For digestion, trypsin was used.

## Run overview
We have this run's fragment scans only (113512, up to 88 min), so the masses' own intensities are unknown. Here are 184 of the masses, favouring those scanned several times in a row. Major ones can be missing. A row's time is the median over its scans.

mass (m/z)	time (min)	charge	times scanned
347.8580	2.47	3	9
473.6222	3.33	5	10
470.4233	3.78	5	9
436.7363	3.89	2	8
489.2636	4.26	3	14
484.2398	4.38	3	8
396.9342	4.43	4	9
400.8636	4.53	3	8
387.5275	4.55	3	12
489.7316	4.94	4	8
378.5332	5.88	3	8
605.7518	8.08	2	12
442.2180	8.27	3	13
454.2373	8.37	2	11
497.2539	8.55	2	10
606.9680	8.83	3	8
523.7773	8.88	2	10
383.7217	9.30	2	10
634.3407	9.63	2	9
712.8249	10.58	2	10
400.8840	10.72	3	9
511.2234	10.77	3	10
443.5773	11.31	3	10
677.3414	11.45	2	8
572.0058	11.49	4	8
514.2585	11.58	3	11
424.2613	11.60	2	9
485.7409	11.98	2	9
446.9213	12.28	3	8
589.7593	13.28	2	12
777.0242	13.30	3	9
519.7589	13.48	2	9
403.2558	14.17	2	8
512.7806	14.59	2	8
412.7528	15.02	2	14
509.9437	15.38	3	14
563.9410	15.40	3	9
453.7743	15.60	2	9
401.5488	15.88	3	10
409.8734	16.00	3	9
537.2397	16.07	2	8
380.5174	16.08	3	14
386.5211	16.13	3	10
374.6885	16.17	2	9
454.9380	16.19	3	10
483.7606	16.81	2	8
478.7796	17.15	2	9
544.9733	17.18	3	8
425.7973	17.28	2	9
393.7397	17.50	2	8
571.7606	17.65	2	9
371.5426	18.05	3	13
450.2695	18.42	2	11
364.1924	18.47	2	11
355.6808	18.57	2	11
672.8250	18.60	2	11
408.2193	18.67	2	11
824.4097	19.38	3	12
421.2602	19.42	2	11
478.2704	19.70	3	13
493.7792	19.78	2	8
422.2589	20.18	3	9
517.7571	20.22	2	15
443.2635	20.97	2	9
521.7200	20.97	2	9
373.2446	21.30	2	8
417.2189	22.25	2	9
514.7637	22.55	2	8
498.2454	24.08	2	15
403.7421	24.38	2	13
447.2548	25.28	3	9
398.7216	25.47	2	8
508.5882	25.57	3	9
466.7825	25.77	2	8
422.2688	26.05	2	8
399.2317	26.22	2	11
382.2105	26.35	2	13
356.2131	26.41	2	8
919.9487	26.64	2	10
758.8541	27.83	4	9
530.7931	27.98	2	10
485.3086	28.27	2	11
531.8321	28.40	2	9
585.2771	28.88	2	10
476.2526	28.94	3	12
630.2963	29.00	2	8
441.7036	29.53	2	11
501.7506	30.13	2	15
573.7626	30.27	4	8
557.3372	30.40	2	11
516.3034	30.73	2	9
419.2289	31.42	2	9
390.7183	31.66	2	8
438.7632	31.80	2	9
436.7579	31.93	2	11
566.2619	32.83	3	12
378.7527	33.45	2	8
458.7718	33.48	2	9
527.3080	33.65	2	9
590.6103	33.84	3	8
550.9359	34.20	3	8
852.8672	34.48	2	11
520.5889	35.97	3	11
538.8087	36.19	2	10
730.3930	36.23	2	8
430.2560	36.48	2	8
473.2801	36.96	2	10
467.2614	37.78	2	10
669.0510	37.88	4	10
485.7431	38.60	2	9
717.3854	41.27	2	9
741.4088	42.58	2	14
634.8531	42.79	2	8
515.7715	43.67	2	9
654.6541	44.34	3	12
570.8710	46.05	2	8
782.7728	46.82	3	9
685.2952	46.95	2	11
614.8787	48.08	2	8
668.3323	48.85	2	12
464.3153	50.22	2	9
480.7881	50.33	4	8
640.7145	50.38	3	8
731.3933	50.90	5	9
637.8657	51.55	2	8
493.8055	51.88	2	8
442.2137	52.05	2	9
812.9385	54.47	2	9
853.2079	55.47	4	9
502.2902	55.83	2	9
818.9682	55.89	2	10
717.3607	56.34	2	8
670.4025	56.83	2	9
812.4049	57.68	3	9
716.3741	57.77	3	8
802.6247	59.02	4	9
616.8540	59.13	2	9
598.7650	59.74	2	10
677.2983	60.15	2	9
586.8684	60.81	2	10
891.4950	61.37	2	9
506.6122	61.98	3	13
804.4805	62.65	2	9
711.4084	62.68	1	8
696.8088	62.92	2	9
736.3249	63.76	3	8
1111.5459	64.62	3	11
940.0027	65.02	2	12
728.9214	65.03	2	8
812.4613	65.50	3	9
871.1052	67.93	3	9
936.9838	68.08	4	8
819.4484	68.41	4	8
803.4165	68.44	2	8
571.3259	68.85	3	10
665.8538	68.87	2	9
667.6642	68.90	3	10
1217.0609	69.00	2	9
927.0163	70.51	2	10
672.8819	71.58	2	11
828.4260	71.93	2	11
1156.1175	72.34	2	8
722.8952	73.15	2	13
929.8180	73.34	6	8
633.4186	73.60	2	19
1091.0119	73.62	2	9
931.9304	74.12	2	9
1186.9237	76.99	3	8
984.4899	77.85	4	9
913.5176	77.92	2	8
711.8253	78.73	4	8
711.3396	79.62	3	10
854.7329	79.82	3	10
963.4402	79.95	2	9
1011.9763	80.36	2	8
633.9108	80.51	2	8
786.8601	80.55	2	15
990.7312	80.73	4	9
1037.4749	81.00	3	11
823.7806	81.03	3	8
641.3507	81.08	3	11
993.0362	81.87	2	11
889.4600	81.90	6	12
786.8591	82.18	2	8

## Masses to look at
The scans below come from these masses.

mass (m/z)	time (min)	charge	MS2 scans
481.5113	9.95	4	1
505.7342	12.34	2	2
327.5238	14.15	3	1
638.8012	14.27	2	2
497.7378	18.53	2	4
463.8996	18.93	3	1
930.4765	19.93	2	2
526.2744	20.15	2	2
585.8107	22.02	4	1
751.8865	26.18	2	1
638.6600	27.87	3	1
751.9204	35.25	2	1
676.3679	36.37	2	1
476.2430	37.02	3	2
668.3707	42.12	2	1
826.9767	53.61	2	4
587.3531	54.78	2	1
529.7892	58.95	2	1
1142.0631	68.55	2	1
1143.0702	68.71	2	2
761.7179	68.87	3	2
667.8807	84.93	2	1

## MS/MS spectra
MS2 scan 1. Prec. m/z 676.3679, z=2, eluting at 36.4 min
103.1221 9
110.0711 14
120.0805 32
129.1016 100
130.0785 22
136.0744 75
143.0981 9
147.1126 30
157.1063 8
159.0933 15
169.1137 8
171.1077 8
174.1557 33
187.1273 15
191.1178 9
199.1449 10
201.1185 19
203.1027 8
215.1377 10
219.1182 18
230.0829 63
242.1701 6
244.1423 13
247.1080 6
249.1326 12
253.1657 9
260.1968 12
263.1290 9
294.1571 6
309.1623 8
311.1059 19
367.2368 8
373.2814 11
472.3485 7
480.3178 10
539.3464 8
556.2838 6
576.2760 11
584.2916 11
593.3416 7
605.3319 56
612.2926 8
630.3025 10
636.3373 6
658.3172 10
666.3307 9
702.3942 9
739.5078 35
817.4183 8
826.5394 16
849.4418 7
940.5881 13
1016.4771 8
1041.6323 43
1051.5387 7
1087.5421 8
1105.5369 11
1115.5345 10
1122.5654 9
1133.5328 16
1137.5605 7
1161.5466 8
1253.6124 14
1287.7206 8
ID: YM[Oxidation]TNSPGLVLIK, 90% or YM[Oxidation]TNSPGLVLLK, 5%
These differ only by I and L, which have the same mass.
Explained peaks, taking the likeliest candidate:
m/z 147.1126: y1
m/z 260.1968: y2
m/z 373.2814: y3
m/z 472.3485: y4
m/z 739.5078: y7
m/z 826.5394: y8
m/z 940.5881: y9
m/z 1041.6323: y10
m/z 311.1059: b2
m/z 129.1016: y1-H2O
m/z 247.1080: b2-CH4SO
m/z 367.2368: int. PGLV
m/z 480.3178: int. PGLVL
m/z 136.0744: immonium Y

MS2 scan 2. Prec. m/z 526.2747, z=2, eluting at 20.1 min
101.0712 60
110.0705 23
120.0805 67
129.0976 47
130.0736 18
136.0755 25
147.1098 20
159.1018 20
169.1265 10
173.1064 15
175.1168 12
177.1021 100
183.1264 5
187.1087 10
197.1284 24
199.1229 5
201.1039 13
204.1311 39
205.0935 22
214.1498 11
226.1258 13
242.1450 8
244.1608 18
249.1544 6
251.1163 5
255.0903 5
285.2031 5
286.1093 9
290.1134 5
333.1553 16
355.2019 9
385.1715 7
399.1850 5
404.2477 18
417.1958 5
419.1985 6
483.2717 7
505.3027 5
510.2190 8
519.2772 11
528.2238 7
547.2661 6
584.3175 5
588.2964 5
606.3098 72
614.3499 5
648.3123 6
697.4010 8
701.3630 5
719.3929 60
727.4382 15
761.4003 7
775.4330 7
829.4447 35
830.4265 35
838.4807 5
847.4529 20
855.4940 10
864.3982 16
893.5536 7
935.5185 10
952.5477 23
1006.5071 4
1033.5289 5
ID: GFQISDTVGK, 99%
Explained peaks:
m/z 204.1311: y2
m/z 404.2477: y4
m/z 519.2772: y5
m/z 606.3098: y6
m/z 719.3929: y7
m/z 847.4529: y8
m/z 205.0935: b2
m/z 333.1553: b3
m/z 187.1087: y2-NH3
m/z 588.2964: y6-H2O
m/z 829.4447: y8-H2O
m/z 830.4265: y8-NH3
m/z 177.1021: a2
m/z 417.1958: int. ISDT
m/z 101.0712: immonium Q
m/z 120.0805: immonium F

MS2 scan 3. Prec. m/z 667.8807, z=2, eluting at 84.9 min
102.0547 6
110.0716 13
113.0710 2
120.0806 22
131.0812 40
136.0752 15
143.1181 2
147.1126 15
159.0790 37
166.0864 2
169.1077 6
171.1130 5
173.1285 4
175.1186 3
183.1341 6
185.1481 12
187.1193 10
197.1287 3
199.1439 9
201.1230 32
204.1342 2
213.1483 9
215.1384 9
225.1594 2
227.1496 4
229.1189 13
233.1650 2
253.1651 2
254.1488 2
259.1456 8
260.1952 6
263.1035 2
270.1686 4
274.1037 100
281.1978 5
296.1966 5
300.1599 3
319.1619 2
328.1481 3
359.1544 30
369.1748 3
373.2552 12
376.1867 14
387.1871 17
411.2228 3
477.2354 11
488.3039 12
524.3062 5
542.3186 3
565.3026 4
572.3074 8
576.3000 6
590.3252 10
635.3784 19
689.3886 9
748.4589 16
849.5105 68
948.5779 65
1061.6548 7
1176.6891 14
ID: SADIVTLFDLIK, 99%
Explained peaks:
m/z 147.1126: y1
m/z 260.1952: y2
m/z 488.3039: y4
m/z 635.3784: y5
m/z 748.4589: y6
m/z 849.5105: y7
m/z 948.5779: y8
m/z 1061.6548: y9
m/z 1176.6891: y10
m/z 159.0790: b2
m/z 274.1037: b3
m/z 387.1871: b4
m/z 369.1748: b4-H2O
m/z 131.0812: a2
m/z 173.1285: int. VT-CO
m/z 197.1287: int. TL-H2O
m/z 201.1230: int. VT
m/z 215.1384: int. TL
m/z 229.1189: int. DI
m/z 263.1035: int. FD
m/z 376.1867: int. LFD
m/z 477.2354: int. TLFD
m/z 120.0806: immonium F

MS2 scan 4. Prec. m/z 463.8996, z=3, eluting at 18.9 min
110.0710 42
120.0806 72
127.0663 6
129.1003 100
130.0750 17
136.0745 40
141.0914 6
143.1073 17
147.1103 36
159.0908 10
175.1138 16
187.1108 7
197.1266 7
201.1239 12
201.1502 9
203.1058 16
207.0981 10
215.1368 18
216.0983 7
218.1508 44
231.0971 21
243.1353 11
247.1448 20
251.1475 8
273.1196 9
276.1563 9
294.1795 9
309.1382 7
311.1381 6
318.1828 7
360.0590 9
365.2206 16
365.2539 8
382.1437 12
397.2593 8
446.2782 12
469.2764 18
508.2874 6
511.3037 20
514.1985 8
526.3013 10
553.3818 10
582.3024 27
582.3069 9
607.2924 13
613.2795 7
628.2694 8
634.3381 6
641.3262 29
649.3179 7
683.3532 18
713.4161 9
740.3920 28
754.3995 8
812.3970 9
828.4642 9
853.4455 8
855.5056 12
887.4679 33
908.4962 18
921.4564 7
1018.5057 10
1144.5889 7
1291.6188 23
ID: VGNTMFVDEHLK, 60% or LGNAM[Oxidation]FVDEHLK, 40%
More than one peptide fits the precursor and some of the fragments.
Explained peaks, taking the likeliest candidate:
m/z 147.1103: y1
m/z 397.2593: y3
m/z 526.3013: y4
m/z 641.3262: y5
m/z 740.3920: y6
m/z 887.4679: y7
m/z 1018.5057: y8
m/z 508.2874: y4-H2O
m/z 613.2795: b11-H2O++
m/z 129.1003: a2
m/z 273.1196: int. GNT
m/z 110.0710: immonium H
m/z 120.0806: immonium F

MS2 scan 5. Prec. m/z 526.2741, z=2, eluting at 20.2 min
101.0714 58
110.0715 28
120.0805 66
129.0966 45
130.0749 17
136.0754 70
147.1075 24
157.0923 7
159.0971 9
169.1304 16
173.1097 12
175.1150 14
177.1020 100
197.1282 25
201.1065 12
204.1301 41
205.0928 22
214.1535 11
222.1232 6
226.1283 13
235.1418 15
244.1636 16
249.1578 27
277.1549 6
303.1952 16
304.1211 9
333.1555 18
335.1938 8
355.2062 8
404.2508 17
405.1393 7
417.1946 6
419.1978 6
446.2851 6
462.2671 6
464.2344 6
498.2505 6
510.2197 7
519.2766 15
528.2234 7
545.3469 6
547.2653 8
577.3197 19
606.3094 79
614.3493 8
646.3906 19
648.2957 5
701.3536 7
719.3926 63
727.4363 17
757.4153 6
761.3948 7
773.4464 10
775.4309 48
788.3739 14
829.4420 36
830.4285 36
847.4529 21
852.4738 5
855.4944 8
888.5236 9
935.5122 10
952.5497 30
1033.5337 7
The same precursor as scan 2 and at about the same time. The peaks in common include scan 2's b3, y4, y5, y6, y7 and y8.
ID: GFQISDTVGK, 99%
Explained peaks:
m/z 404.2508: y4
m/z 519.2766: y5
m/z 606.3094: y6
m/z 719.3926: y7
m/z 847.4529: y8
m/z 333.1555: b3
m/z 648.2957: b6
m/z 829.4420: y8-H2O
m/z 830.4285: y8-NH3
m/z 177.1020: a2
m/z 417.1946: int. ISDT
m/z 101.0714: immonium Q
m/z 120.0805: immonium F
Probable co-eluting peptide: YVFHTASPVLETSK/3 at m/z 526.94, with y3 335.1938, y4 464.2344, b4 547.2653, y5 577.3197

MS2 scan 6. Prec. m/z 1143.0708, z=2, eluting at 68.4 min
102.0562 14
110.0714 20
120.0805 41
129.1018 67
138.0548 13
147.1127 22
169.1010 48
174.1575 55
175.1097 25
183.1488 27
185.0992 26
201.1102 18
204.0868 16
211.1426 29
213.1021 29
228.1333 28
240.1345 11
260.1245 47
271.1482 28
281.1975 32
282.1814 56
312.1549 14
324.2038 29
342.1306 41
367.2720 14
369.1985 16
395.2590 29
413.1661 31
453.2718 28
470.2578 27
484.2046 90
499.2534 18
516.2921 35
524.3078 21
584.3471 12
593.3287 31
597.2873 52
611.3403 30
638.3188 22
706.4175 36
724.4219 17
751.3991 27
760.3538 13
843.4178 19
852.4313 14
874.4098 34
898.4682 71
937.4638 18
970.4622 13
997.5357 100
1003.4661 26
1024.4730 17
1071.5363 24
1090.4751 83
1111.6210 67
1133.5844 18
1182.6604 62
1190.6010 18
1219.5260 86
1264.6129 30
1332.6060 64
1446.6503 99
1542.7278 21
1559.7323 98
ID: APIIESILNLESENEDNNIR via the M+2 peak, 90%
Explained peaks:
m/z 516.2921: y4
m/z 760.3538: y6
m/z 874.4098: y7
m/z 1090.4751: y9
m/z 1219.5260: y10
m/z 1332.6060: y11
m/z 1446.6503: y12
m/z 1559.7323: y13
m/z 282.1814: b3
m/z 395.2590: b4
m/z 524.3078: b5
m/z 611.3403: b6
m/z 724.4219: b7
m/z 1542.7278: y13-NH3
m/z 593.3287: b6-H2O
m/z 706.4175: b7-H2O
m/z 367.2720: a4
m/z 453.2718: int. PIIE
m/z 470.2578: int. LNLE
m/z 102.0562: immonium E

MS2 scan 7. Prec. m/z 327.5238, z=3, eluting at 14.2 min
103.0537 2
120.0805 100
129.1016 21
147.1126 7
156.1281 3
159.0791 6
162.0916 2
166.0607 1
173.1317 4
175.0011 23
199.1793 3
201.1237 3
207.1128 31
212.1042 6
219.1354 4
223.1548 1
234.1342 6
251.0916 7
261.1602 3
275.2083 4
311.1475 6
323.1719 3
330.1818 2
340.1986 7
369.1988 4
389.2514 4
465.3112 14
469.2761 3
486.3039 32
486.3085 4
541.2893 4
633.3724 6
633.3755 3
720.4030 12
ID: FLSFPNKK, 99%
Explained peaks:
m/z 147.1126: y1
m/z 275.2083: y2
m/z 389.2514: y3
m/z 486.3039: y4
m/z 633.3724: y5
m/z 720.4030: y6
m/z 261.1602: b2
m/z 129.1016: y1-H2O
m/z 469.2761: y4-NH3
m/z 330.1818: b3-H2O
m/z 201.1237: int. LS
m/z 212.1042: int. PN
m/z 340.1986: int. PNK
m/z 120.0805: immonium F

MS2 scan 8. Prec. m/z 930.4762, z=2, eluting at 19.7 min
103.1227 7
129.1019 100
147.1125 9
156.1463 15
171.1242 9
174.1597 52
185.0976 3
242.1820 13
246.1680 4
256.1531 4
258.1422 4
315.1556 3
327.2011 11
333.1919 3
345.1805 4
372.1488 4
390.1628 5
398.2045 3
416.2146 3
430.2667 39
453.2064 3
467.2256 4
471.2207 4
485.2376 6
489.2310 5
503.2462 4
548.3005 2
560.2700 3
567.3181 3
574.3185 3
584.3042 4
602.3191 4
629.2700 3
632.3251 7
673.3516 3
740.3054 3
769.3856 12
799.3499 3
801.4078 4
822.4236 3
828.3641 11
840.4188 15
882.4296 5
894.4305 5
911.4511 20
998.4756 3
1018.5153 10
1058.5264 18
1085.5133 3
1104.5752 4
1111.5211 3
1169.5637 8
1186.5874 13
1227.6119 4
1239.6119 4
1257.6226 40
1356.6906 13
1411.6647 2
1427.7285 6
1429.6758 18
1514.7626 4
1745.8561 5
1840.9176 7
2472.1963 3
ID: IGSSSAVAQFAAHSDPSVK via the M+1 peak, 90%
Explained peaks:
m/z 147.1125: y1
m/z 430.2667: y4
m/z 632.3251: y6
m/z 769.3856: y7
m/z 840.4188: y8
m/z 911.4511: y9
m/z 1058.5264: y10
m/z 1186.5874: y11
m/z 1257.6226: y12
m/z 1356.6906: y13
m/z 1427.7285: y14
m/z 1514.7626: y15
m/z 1745.8561: y18
m/z 258.1422: b3
m/z 345.1805: b4
m/z 503.2462: b6
m/z 602.3191: b7
m/z 673.3516: b8
m/z 801.4078: b9
m/z 1227.6119: b13
m/z 1429.6758: b15
m/z 129.1019: y1-H2O
m/z 894.4305: y9-NH3
m/z 1169.5637: y11-NH3
m/z 1239.6119: y12-H2O
m/z 485.2376: b6-H2O
m/z 584.3042: b7-H2O
m/z 1411.6647: b15-H2O
m/z 574.3185: a7

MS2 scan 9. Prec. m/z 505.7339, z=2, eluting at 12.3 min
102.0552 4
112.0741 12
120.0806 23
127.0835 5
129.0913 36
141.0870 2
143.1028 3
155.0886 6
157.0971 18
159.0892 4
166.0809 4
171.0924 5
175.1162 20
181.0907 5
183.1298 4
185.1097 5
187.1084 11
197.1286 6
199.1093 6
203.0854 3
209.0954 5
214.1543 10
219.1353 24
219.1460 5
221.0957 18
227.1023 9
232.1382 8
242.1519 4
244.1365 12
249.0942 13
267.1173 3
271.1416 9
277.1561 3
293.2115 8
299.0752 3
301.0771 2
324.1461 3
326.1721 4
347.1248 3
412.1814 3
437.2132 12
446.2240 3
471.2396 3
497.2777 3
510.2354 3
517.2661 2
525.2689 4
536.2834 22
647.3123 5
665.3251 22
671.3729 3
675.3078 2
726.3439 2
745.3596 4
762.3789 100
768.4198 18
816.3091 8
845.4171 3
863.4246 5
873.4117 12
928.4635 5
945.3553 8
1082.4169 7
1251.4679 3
ID: M[Oxidation]TPEVFDR, 99%
Explained peaks:
m/z 175.1162: y1
m/z 437.2132: y3
m/z 536.2834: y4
m/z 665.3251: y5
m/z 762.3789: y6
m/z 863.4246: y7
m/z 647.3123: y5-H2O
m/z 745.3596: y6-NH3
m/z 845.4171: y7-H2O
m/z 221.0957: a2
m/z 199.1093: int. TP
m/z 227.1023: int. PE
m/z 326.1721: int. PEV
m/z 102.0552: immonium E
m/z 120.0806: immonium F

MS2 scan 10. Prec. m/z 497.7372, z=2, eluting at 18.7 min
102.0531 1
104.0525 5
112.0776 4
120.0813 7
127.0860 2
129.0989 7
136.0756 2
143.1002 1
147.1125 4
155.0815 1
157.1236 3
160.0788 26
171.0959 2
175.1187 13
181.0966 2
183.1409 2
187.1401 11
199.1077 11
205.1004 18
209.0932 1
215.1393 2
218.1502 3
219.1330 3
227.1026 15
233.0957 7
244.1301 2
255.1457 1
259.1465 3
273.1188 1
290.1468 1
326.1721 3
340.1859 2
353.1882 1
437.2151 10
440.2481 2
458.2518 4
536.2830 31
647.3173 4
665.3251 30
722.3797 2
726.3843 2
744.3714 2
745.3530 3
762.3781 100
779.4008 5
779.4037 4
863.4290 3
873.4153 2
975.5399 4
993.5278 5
Compared with scan 9, the neutral mass is about 15.99 Da lighter. Recurring here: that scan's y1, y3, y4, y5, y6 and y7.
ID: MTPEVFDR, 99%
Explained peaks:
m/z 175.1187: y1
m/z 290.1468: y2
m/z 437.2151: y3
m/z 536.2830: y4
m/z 665.3251: y5
m/z 762.3781: y6
m/z 863.4290: y7
m/z 233.0957: b2
m/z 273.1188: y2-NH3
m/z 647.3173: y5-H2O
m/z 744.3714: y6-H2O
m/z 745.3530: y6-NH3
m/z 205.1004: a2
m/z 181.0966: int. TP-H2O
m/z 199.1077: int. TP
m/z 209.0932: int. PE-H2O
m/z 227.1026: int. PE
m/z 326.1721: int. PEV
m/z 104.0525: immonium M
m/z 120.0813: immonium F

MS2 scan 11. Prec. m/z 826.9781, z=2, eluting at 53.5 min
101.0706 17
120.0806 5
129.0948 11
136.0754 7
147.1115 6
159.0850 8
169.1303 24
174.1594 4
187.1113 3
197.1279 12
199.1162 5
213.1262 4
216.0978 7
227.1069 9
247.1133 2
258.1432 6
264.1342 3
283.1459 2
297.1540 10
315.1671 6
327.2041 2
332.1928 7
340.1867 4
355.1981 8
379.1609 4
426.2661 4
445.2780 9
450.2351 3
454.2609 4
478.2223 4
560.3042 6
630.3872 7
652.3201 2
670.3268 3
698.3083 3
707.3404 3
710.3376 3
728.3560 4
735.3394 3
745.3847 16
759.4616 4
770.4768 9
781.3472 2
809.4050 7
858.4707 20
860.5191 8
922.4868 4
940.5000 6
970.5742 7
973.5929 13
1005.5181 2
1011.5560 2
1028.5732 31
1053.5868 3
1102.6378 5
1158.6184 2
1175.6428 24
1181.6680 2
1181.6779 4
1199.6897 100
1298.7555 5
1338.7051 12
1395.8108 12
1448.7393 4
ID: TGVPVPELTEGTVLIK, 99%
Explained peaks:
m/z 147.1115: y1
m/z 759.4616: y7
m/z 973.5929: y9
m/z 1102.6378: y10
m/z 1199.6897: y11
m/z 1298.7555: y12
m/z 1395.8108: y13
m/z 258.1432: b3
m/z 355.1981: b4
m/z 454.2609: b5
m/z 1181.6779: y11-H2O
m/z 1005.5181: b10-H2O
m/z 327.2041: a4
m/z 340.1867: int. PEL
Probable co-eluting peptide: VSQYFGLLNADLGQK/2 at m/z 826.94, with b3 315.1671, y3 332.1928, y4 445.2780, y5 560.3042, y7 745.3847, y8 858.4707, y10 1028.5732, y11 1175.6428, y12 1338.7051

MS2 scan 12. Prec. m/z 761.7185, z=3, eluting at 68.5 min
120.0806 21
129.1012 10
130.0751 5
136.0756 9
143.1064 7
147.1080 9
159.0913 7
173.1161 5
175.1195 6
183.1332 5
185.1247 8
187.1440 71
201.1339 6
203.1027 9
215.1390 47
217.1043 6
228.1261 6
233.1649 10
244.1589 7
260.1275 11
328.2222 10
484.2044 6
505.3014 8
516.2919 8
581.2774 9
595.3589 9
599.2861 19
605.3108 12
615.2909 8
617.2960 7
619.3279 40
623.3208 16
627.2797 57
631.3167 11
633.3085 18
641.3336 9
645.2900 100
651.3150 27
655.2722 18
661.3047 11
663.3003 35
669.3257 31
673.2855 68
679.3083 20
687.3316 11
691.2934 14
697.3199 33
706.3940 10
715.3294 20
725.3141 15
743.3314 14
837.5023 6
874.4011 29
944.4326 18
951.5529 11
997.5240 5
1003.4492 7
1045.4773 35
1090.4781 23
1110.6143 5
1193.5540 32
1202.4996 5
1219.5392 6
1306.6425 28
ID: APIIESILNLESENEDNNIR, 90%
Explained peaks:
m/z 175.1195: y1
m/z 516.2919: y4
m/z 631.3167: y5
m/z 874.4011: y7
m/z 1003.4492: y8
m/z 1090.4781: y9
m/z 1219.5392: y10
m/z 837.5023: b8
m/z 951.5529: b9
m/z 743.3314: y6-NH3
m/z 1202.4996: y10-NH3

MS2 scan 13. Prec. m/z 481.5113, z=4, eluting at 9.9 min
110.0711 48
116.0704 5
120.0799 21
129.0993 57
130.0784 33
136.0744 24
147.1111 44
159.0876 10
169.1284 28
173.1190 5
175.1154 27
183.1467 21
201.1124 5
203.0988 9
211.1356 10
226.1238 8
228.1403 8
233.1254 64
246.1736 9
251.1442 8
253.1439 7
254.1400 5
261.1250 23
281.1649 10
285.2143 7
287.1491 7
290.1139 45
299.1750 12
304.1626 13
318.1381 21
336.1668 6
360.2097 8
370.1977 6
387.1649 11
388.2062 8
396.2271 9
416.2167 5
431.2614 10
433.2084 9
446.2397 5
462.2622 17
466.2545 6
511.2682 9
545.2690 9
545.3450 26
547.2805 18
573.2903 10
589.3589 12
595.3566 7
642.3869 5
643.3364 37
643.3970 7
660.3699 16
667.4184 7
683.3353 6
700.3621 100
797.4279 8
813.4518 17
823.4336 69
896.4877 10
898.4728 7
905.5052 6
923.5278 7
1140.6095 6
ID: HLHGQPILETHLTAAER, 99%
Explained peaks:
m/z 304.1626: y2
m/z 446.2397: y4
m/z 547.2805: y5
m/z 660.3699: y6
m/z 797.4279: y7
m/z 898.4728: y8
m/z 1140.6095: y10
m/z 388.2062: b3
m/z 573.2903: b5
m/z 287.1491: b5++
m/z 643.3364: y6-NH3
m/z 370.1977: b3-H2O
m/z 360.2097: a3
m/z 110.0711: immonium H

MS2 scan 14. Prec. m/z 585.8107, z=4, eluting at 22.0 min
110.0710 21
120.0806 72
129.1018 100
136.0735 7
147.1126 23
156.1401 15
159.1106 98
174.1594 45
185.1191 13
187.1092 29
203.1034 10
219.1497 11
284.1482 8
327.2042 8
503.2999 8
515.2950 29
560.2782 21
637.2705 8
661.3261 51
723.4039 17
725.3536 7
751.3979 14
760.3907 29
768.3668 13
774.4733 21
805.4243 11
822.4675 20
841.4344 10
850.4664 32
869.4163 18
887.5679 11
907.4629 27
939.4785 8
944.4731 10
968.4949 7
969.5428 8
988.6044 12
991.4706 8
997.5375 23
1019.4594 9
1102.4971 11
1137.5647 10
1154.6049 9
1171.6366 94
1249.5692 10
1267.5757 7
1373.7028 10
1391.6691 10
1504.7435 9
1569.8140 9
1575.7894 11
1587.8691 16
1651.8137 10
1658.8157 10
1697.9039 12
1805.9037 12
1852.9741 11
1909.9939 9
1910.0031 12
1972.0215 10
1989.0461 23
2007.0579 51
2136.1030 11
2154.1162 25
ID: SVFPGHQGGPHNHTISALATALK, 90%
Explained peaks:
m/z 147.1126: y1
m/z 774.4733: y8
m/z 887.5679: y9
m/z 988.6044: y10
m/z 1587.8691: y16
m/z 1852.9741: y18
m/z 1910.0031: y19
m/z 2007.0579: y20
m/z 2154.1162: y21
m/z 187.1092: b2
m/z 129.1018: y1-H2O
m/z 1697.9039: y17-H2O
m/z 1989.0461: y20-H2O
m/z 2136.1030: y21-H2O
m/z 159.1106: a2
m/z 110.0710: immonium H
m/z 120.0806: immonium F

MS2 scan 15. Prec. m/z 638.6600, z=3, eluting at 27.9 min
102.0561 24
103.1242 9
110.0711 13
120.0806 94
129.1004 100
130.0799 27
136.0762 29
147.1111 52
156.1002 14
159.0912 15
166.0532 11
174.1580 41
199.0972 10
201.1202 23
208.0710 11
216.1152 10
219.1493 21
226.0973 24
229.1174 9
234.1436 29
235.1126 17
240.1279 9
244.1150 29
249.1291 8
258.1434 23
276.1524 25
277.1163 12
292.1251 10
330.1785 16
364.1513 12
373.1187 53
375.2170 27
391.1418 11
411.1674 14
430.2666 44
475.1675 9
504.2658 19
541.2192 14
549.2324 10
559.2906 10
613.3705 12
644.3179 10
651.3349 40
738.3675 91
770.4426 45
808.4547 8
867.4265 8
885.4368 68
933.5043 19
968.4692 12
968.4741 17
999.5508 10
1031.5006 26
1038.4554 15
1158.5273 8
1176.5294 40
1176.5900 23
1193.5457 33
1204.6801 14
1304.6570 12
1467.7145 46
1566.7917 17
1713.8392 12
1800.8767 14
ID: LSFVYQNEYPKDPVSK, 99%
Explained peaks:
m/z 147.1111: y1
m/z 234.1436: y2
m/z 430.2666: y4
m/z 770.4426: y7
m/z 933.5043: y8
m/z 1176.5900: y10
m/z 1304.6570: y11
m/z 1467.7145: y12
m/z 1566.7917: y13
m/z 1713.8392: y14
m/z 1800.8767: y15
m/z 201.1202: b2
m/z 738.3675: b6
m/z 644.3179: y11-NH3++
m/z 330.1785: b3-H2O
m/z 102.0561: immonium E
m/z 120.0806: immonium F
m/z 136.0762: immonium Y

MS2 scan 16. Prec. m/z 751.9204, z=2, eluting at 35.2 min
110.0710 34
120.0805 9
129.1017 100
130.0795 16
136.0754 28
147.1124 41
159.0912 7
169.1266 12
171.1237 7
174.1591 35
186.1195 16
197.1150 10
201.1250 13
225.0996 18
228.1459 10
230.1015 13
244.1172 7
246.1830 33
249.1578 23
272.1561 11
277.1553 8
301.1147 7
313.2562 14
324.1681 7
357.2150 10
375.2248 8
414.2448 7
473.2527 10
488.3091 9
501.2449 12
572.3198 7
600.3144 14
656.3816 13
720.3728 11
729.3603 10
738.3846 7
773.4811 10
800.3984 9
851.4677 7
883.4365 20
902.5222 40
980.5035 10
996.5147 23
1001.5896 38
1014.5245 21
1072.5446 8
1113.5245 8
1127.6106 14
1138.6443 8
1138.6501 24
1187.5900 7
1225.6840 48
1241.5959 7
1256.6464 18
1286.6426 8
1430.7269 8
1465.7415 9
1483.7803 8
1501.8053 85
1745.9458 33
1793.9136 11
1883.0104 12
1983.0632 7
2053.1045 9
ID: YLSHVEATILEVK via the M+1 peak, 99%
Explained peaks:
m/z 147.1124: y1
m/z 246.1830: y2
m/z 375.2248: y3
m/z 488.3091: y4
m/z 773.4811: y7
m/z 902.5222: y8
m/z 1001.5896: y9
m/z 1138.6443: y10
m/z 1225.6840: y11
m/z 277.1553: b2
m/z 501.2449: b4
m/z 600.3144: b5
m/z 729.3603: b6
m/z 800.3984: b7
m/z 1014.5245: b9
m/z 1127.6106: b10
m/z 1256.6464: b11
m/z 129.1017: y1-H2O
m/z 357.2150: y3-H2O
m/z 883.4365: b8-H2O
m/z 996.5147: b9-H2O
m/z 249.1578: a2
m/z 473.2527: a4
m/z 572.3198: a5
m/z 201.1250: int. LS
m/z 225.0996: int. SH
m/z 324.1681: int. SHV
m/z 110.0710: immonium H
m/z 136.0754: immonium Y

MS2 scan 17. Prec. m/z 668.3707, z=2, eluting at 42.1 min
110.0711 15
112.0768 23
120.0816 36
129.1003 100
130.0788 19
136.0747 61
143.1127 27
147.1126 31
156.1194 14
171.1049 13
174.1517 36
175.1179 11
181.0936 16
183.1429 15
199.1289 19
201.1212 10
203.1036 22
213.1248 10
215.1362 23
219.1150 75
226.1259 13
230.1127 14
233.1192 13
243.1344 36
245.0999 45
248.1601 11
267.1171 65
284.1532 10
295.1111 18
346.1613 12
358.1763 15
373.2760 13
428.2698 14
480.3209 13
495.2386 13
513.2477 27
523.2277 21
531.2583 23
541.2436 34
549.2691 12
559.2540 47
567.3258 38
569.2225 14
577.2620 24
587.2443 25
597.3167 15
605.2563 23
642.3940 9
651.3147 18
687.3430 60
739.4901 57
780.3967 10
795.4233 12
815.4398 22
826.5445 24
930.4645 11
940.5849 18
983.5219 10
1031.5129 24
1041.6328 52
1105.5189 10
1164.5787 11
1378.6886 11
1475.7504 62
Relative to scan 1, the neutral mass is about 15.99 Da lighter. The peaks in common include that scan's y1, y3, y8, y9 and y10. Shifted by that mass: that scan's b2 to 295.1111.
ID: YMTNSPGLVLIK, 85% or YMTNSPGLVLLK, 5%
These differ only by I and L, which have the same mass.
Explained peaks, taking the likeliest candidate:
m/z 147.1126: y1
m/z 373.2760: y3
m/z 826.5445: y8
m/z 940.5849: y9
m/z 1041.6328: y10
m/z 295.1111: b2
m/z 267.1171: a2
m/z 136.0747: immonium Y
Probable co-eluting peptide: GLPM[Oxidation]IPTFVTDKPTGQER/3 at m/z 668.34, with y1 175.1179, y6 687.3430, y7 815.4398, y8 930.4645, y9 1031.5129, y12 1378.6886, y13 1475.7504

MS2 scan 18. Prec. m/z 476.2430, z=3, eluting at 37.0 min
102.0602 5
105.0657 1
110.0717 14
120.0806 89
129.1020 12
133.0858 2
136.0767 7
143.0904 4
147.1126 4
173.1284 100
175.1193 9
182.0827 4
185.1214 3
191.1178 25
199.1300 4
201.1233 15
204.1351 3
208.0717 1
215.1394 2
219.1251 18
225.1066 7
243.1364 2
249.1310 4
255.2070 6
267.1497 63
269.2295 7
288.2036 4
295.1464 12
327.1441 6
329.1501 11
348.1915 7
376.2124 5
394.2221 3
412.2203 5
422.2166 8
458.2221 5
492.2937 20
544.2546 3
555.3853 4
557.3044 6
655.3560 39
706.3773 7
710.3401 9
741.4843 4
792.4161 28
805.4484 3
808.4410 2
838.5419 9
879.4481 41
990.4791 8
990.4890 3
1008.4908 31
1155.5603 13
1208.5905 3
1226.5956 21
ID: SIAFESHYGFLR, 99%
Explained peaks:
m/z 175.1193: y1
m/z 288.2036: y2
m/z 492.2937: y4
m/z 655.3560: y5
m/z 792.4161: y6
m/z 879.4481: y7
m/z 1008.4908: y8
m/z 1155.5603: y9
m/z 1226.5956: y10
m/z 201.1233: b2
m/z 990.4791: y8-H2O
m/z 1208.5905: y10-H2O
m/z 173.1284: a2
m/z 110.0717: immonium H
m/z 120.0806: immonium F
m/z 136.0767: immonium Y

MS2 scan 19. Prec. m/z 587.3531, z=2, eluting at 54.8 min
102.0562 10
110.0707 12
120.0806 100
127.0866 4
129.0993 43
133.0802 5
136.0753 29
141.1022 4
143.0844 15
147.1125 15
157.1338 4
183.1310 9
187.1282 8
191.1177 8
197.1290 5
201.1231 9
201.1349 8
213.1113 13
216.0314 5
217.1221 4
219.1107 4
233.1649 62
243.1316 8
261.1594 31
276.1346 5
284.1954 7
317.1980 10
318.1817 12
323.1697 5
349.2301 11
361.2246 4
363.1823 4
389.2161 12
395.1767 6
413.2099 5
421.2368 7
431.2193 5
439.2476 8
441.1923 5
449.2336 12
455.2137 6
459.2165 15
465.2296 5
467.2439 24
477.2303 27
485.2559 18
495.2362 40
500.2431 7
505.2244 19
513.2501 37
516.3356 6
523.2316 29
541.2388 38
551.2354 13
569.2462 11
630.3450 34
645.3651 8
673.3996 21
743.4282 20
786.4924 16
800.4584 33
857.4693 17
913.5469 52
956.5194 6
ID: FLLGLLQQNK, 99%
Explained peaks:
m/z 147.1125: y1
m/z 389.2161: y3
m/z 630.3450: y5
m/z 743.4282: y6
m/z 800.4584: y7
m/z 261.1594: b2
m/z 913.5469: b8
m/z 500.2431: y4-NH3
m/z 233.1649: a2
m/z 284.1954: int. LLG
m/z 120.0806: immonium F

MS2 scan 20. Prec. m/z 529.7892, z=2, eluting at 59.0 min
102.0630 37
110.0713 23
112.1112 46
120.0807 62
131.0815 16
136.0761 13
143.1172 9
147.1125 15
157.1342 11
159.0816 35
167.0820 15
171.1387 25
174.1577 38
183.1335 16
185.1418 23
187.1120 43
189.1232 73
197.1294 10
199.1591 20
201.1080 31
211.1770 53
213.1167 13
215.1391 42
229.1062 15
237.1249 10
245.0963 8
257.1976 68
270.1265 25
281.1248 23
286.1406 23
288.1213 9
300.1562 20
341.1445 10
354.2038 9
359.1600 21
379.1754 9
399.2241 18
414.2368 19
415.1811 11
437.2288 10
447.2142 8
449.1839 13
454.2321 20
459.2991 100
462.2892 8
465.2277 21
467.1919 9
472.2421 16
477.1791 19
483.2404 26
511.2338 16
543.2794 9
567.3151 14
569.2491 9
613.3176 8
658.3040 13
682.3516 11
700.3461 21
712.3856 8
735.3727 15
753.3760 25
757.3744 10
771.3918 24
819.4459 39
ID: GTEALLDAVVA, 99%
Explained peaks:
m/z 189.1232: y2
m/z 288.1213: b3
m/z 359.1600: b4
m/z 472.2421: b5
m/z 700.3461: b7
m/z 771.3918: b8
m/z 341.1445: b4-H2O
m/z 454.2321: b5-H2O
m/z 567.3151: b6-H2O
m/z 682.3516: b7-H2O
m/z 753.3760: b8-H2O
m/z 131.0815: a2

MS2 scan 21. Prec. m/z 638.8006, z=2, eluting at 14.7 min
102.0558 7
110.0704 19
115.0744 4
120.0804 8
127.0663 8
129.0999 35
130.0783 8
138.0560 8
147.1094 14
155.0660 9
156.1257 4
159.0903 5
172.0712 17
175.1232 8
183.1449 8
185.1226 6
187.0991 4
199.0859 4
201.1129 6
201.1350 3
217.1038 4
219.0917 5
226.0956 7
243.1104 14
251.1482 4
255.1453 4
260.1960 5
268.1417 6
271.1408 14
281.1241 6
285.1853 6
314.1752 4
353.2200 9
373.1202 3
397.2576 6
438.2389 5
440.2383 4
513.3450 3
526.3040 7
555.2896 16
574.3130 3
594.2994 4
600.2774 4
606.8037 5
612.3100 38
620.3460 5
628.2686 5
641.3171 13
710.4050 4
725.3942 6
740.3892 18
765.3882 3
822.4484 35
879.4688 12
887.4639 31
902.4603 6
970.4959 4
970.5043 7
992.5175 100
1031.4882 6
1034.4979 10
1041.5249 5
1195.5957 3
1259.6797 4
ID: GNAM[Oxidation]FVDEHLK, 99%
Explained peaks:
m/z 260.1960: y2
m/z 397.2576: y3
m/z 526.3040: y4
m/z 641.3171: y5
m/z 740.3892: y6
m/z 887.4639: y7
m/z 1034.4979: y8
m/z 172.0712: b2
m/z 243.1104: b3
m/z 970.4959: y8-CH4SO
m/z 373.1202: b4-NH3
m/z 606.8037: precursor-CH4SO++
m/z 102.0558: immonium E
m/z 110.0704: immonium H
m/z 120.0804: immonium F

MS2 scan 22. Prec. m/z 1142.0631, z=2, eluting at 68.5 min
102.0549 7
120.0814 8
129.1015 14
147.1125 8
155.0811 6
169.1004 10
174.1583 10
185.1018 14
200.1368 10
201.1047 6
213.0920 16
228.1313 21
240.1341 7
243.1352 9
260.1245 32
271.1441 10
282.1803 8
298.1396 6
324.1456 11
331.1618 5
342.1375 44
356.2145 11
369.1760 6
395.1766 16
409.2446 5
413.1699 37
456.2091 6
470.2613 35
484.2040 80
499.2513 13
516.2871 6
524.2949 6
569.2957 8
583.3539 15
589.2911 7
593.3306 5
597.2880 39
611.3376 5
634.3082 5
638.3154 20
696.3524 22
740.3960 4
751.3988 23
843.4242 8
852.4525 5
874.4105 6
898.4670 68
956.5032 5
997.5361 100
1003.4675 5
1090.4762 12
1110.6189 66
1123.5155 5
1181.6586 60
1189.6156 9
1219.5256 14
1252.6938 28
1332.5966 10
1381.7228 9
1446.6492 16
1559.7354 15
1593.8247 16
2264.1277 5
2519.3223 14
Same neutral mass as scan 12, at another charge and at about the same time. Recurring here: scan 12's y4, y7, y9 and y10.
ID: APIIESILNLESENEDNNIR, 90%
Explained peaks:
m/z 516.2871: y4
m/z 874.4105: y7
m/z 1090.4762: y9
m/z 1219.5256: y10
m/z 1332.5966: y11
m/z 1446.6492: y12
m/z 1559.7354: y13
m/z 169.1004: b2
m/z 282.1803: b3
m/z 611.3376: b6
m/z 593.3306: b6-H2O
m/z 102.0549: immonium E

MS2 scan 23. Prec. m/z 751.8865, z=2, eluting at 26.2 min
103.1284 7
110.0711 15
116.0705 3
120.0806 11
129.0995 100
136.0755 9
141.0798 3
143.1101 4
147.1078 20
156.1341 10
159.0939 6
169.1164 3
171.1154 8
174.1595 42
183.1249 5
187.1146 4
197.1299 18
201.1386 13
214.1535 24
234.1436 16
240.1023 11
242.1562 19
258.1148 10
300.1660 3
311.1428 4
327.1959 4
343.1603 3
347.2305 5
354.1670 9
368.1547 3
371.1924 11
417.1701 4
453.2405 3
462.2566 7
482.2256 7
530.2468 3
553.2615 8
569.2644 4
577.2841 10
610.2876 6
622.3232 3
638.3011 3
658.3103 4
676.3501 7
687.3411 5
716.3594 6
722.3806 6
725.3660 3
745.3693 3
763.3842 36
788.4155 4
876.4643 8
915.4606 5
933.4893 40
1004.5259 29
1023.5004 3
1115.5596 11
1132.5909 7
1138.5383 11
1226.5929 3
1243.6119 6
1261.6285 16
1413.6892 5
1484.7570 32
ID: QLEQAGISVDDISK, 99%
Explained peaks:
m/z 234.1436: y2
m/z 347.2305: y3
m/z 462.2566: y4
m/z 577.2841: y5
m/z 676.3501: y6
m/z 763.3842: y7
m/z 876.4643: y8
m/z 933.4893: y9
m/z 1004.5259: y10
m/z 1132.5909: y11
m/z 1261.6285: y12
m/z 371.1924: b3
m/z 745.3693: y7-H2O
m/z 1115.5596: y11-NH3
m/z 1243.6119: y12-H2O
m/z 354.1670: b3-NH3
m/z 482.2256: b4-NH3
m/z 553.2615: b5-NH3
m/z 610.2876: b6-NH3
m/z 722.3806: b7-H2O
m/z 1138.5383: b11-H2O
m/z 214.1535: a2

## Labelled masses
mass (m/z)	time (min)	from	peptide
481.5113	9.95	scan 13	HLHGQPILETHLTAAER
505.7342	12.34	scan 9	M[Oxidation]TPEVFDR
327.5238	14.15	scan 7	FLSFPNKK
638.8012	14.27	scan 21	GNAM[Oxidation]FVDEHLK
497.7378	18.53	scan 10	MTPEVFDR
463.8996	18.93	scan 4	VGNTMFVDEHLK (uncertain)
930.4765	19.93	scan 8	IGSSSAVAQFAAHSDPSVK via the M+1 peak
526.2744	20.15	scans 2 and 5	GFQISDTVGK
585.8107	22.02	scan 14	SVFPGHQGGPHNHTISALATALK
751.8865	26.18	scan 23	QLEQAGISVDDISK
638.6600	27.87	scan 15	LSFVYQNEYPKDPVSK
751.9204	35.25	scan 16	YLSHVEATILEVK via the M+1 peak
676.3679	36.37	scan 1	YM[Oxidation]TNSPGLVLIK
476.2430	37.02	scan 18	SIAFESHYGFLR
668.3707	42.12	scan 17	YMTNSPGLVLIK
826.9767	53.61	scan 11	TGVPVPELTEGTVLIK
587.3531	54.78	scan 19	FLLGLLQQNK
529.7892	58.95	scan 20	GTEALLDAVVA
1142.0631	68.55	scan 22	APIIESILNLESENEDNNIR
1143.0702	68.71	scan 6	APIIESILNLESENEDNNIR via the M+2 peak
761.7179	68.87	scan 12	APIIESILNLESENEDNNIR
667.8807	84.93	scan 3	SADIVTLFDLIK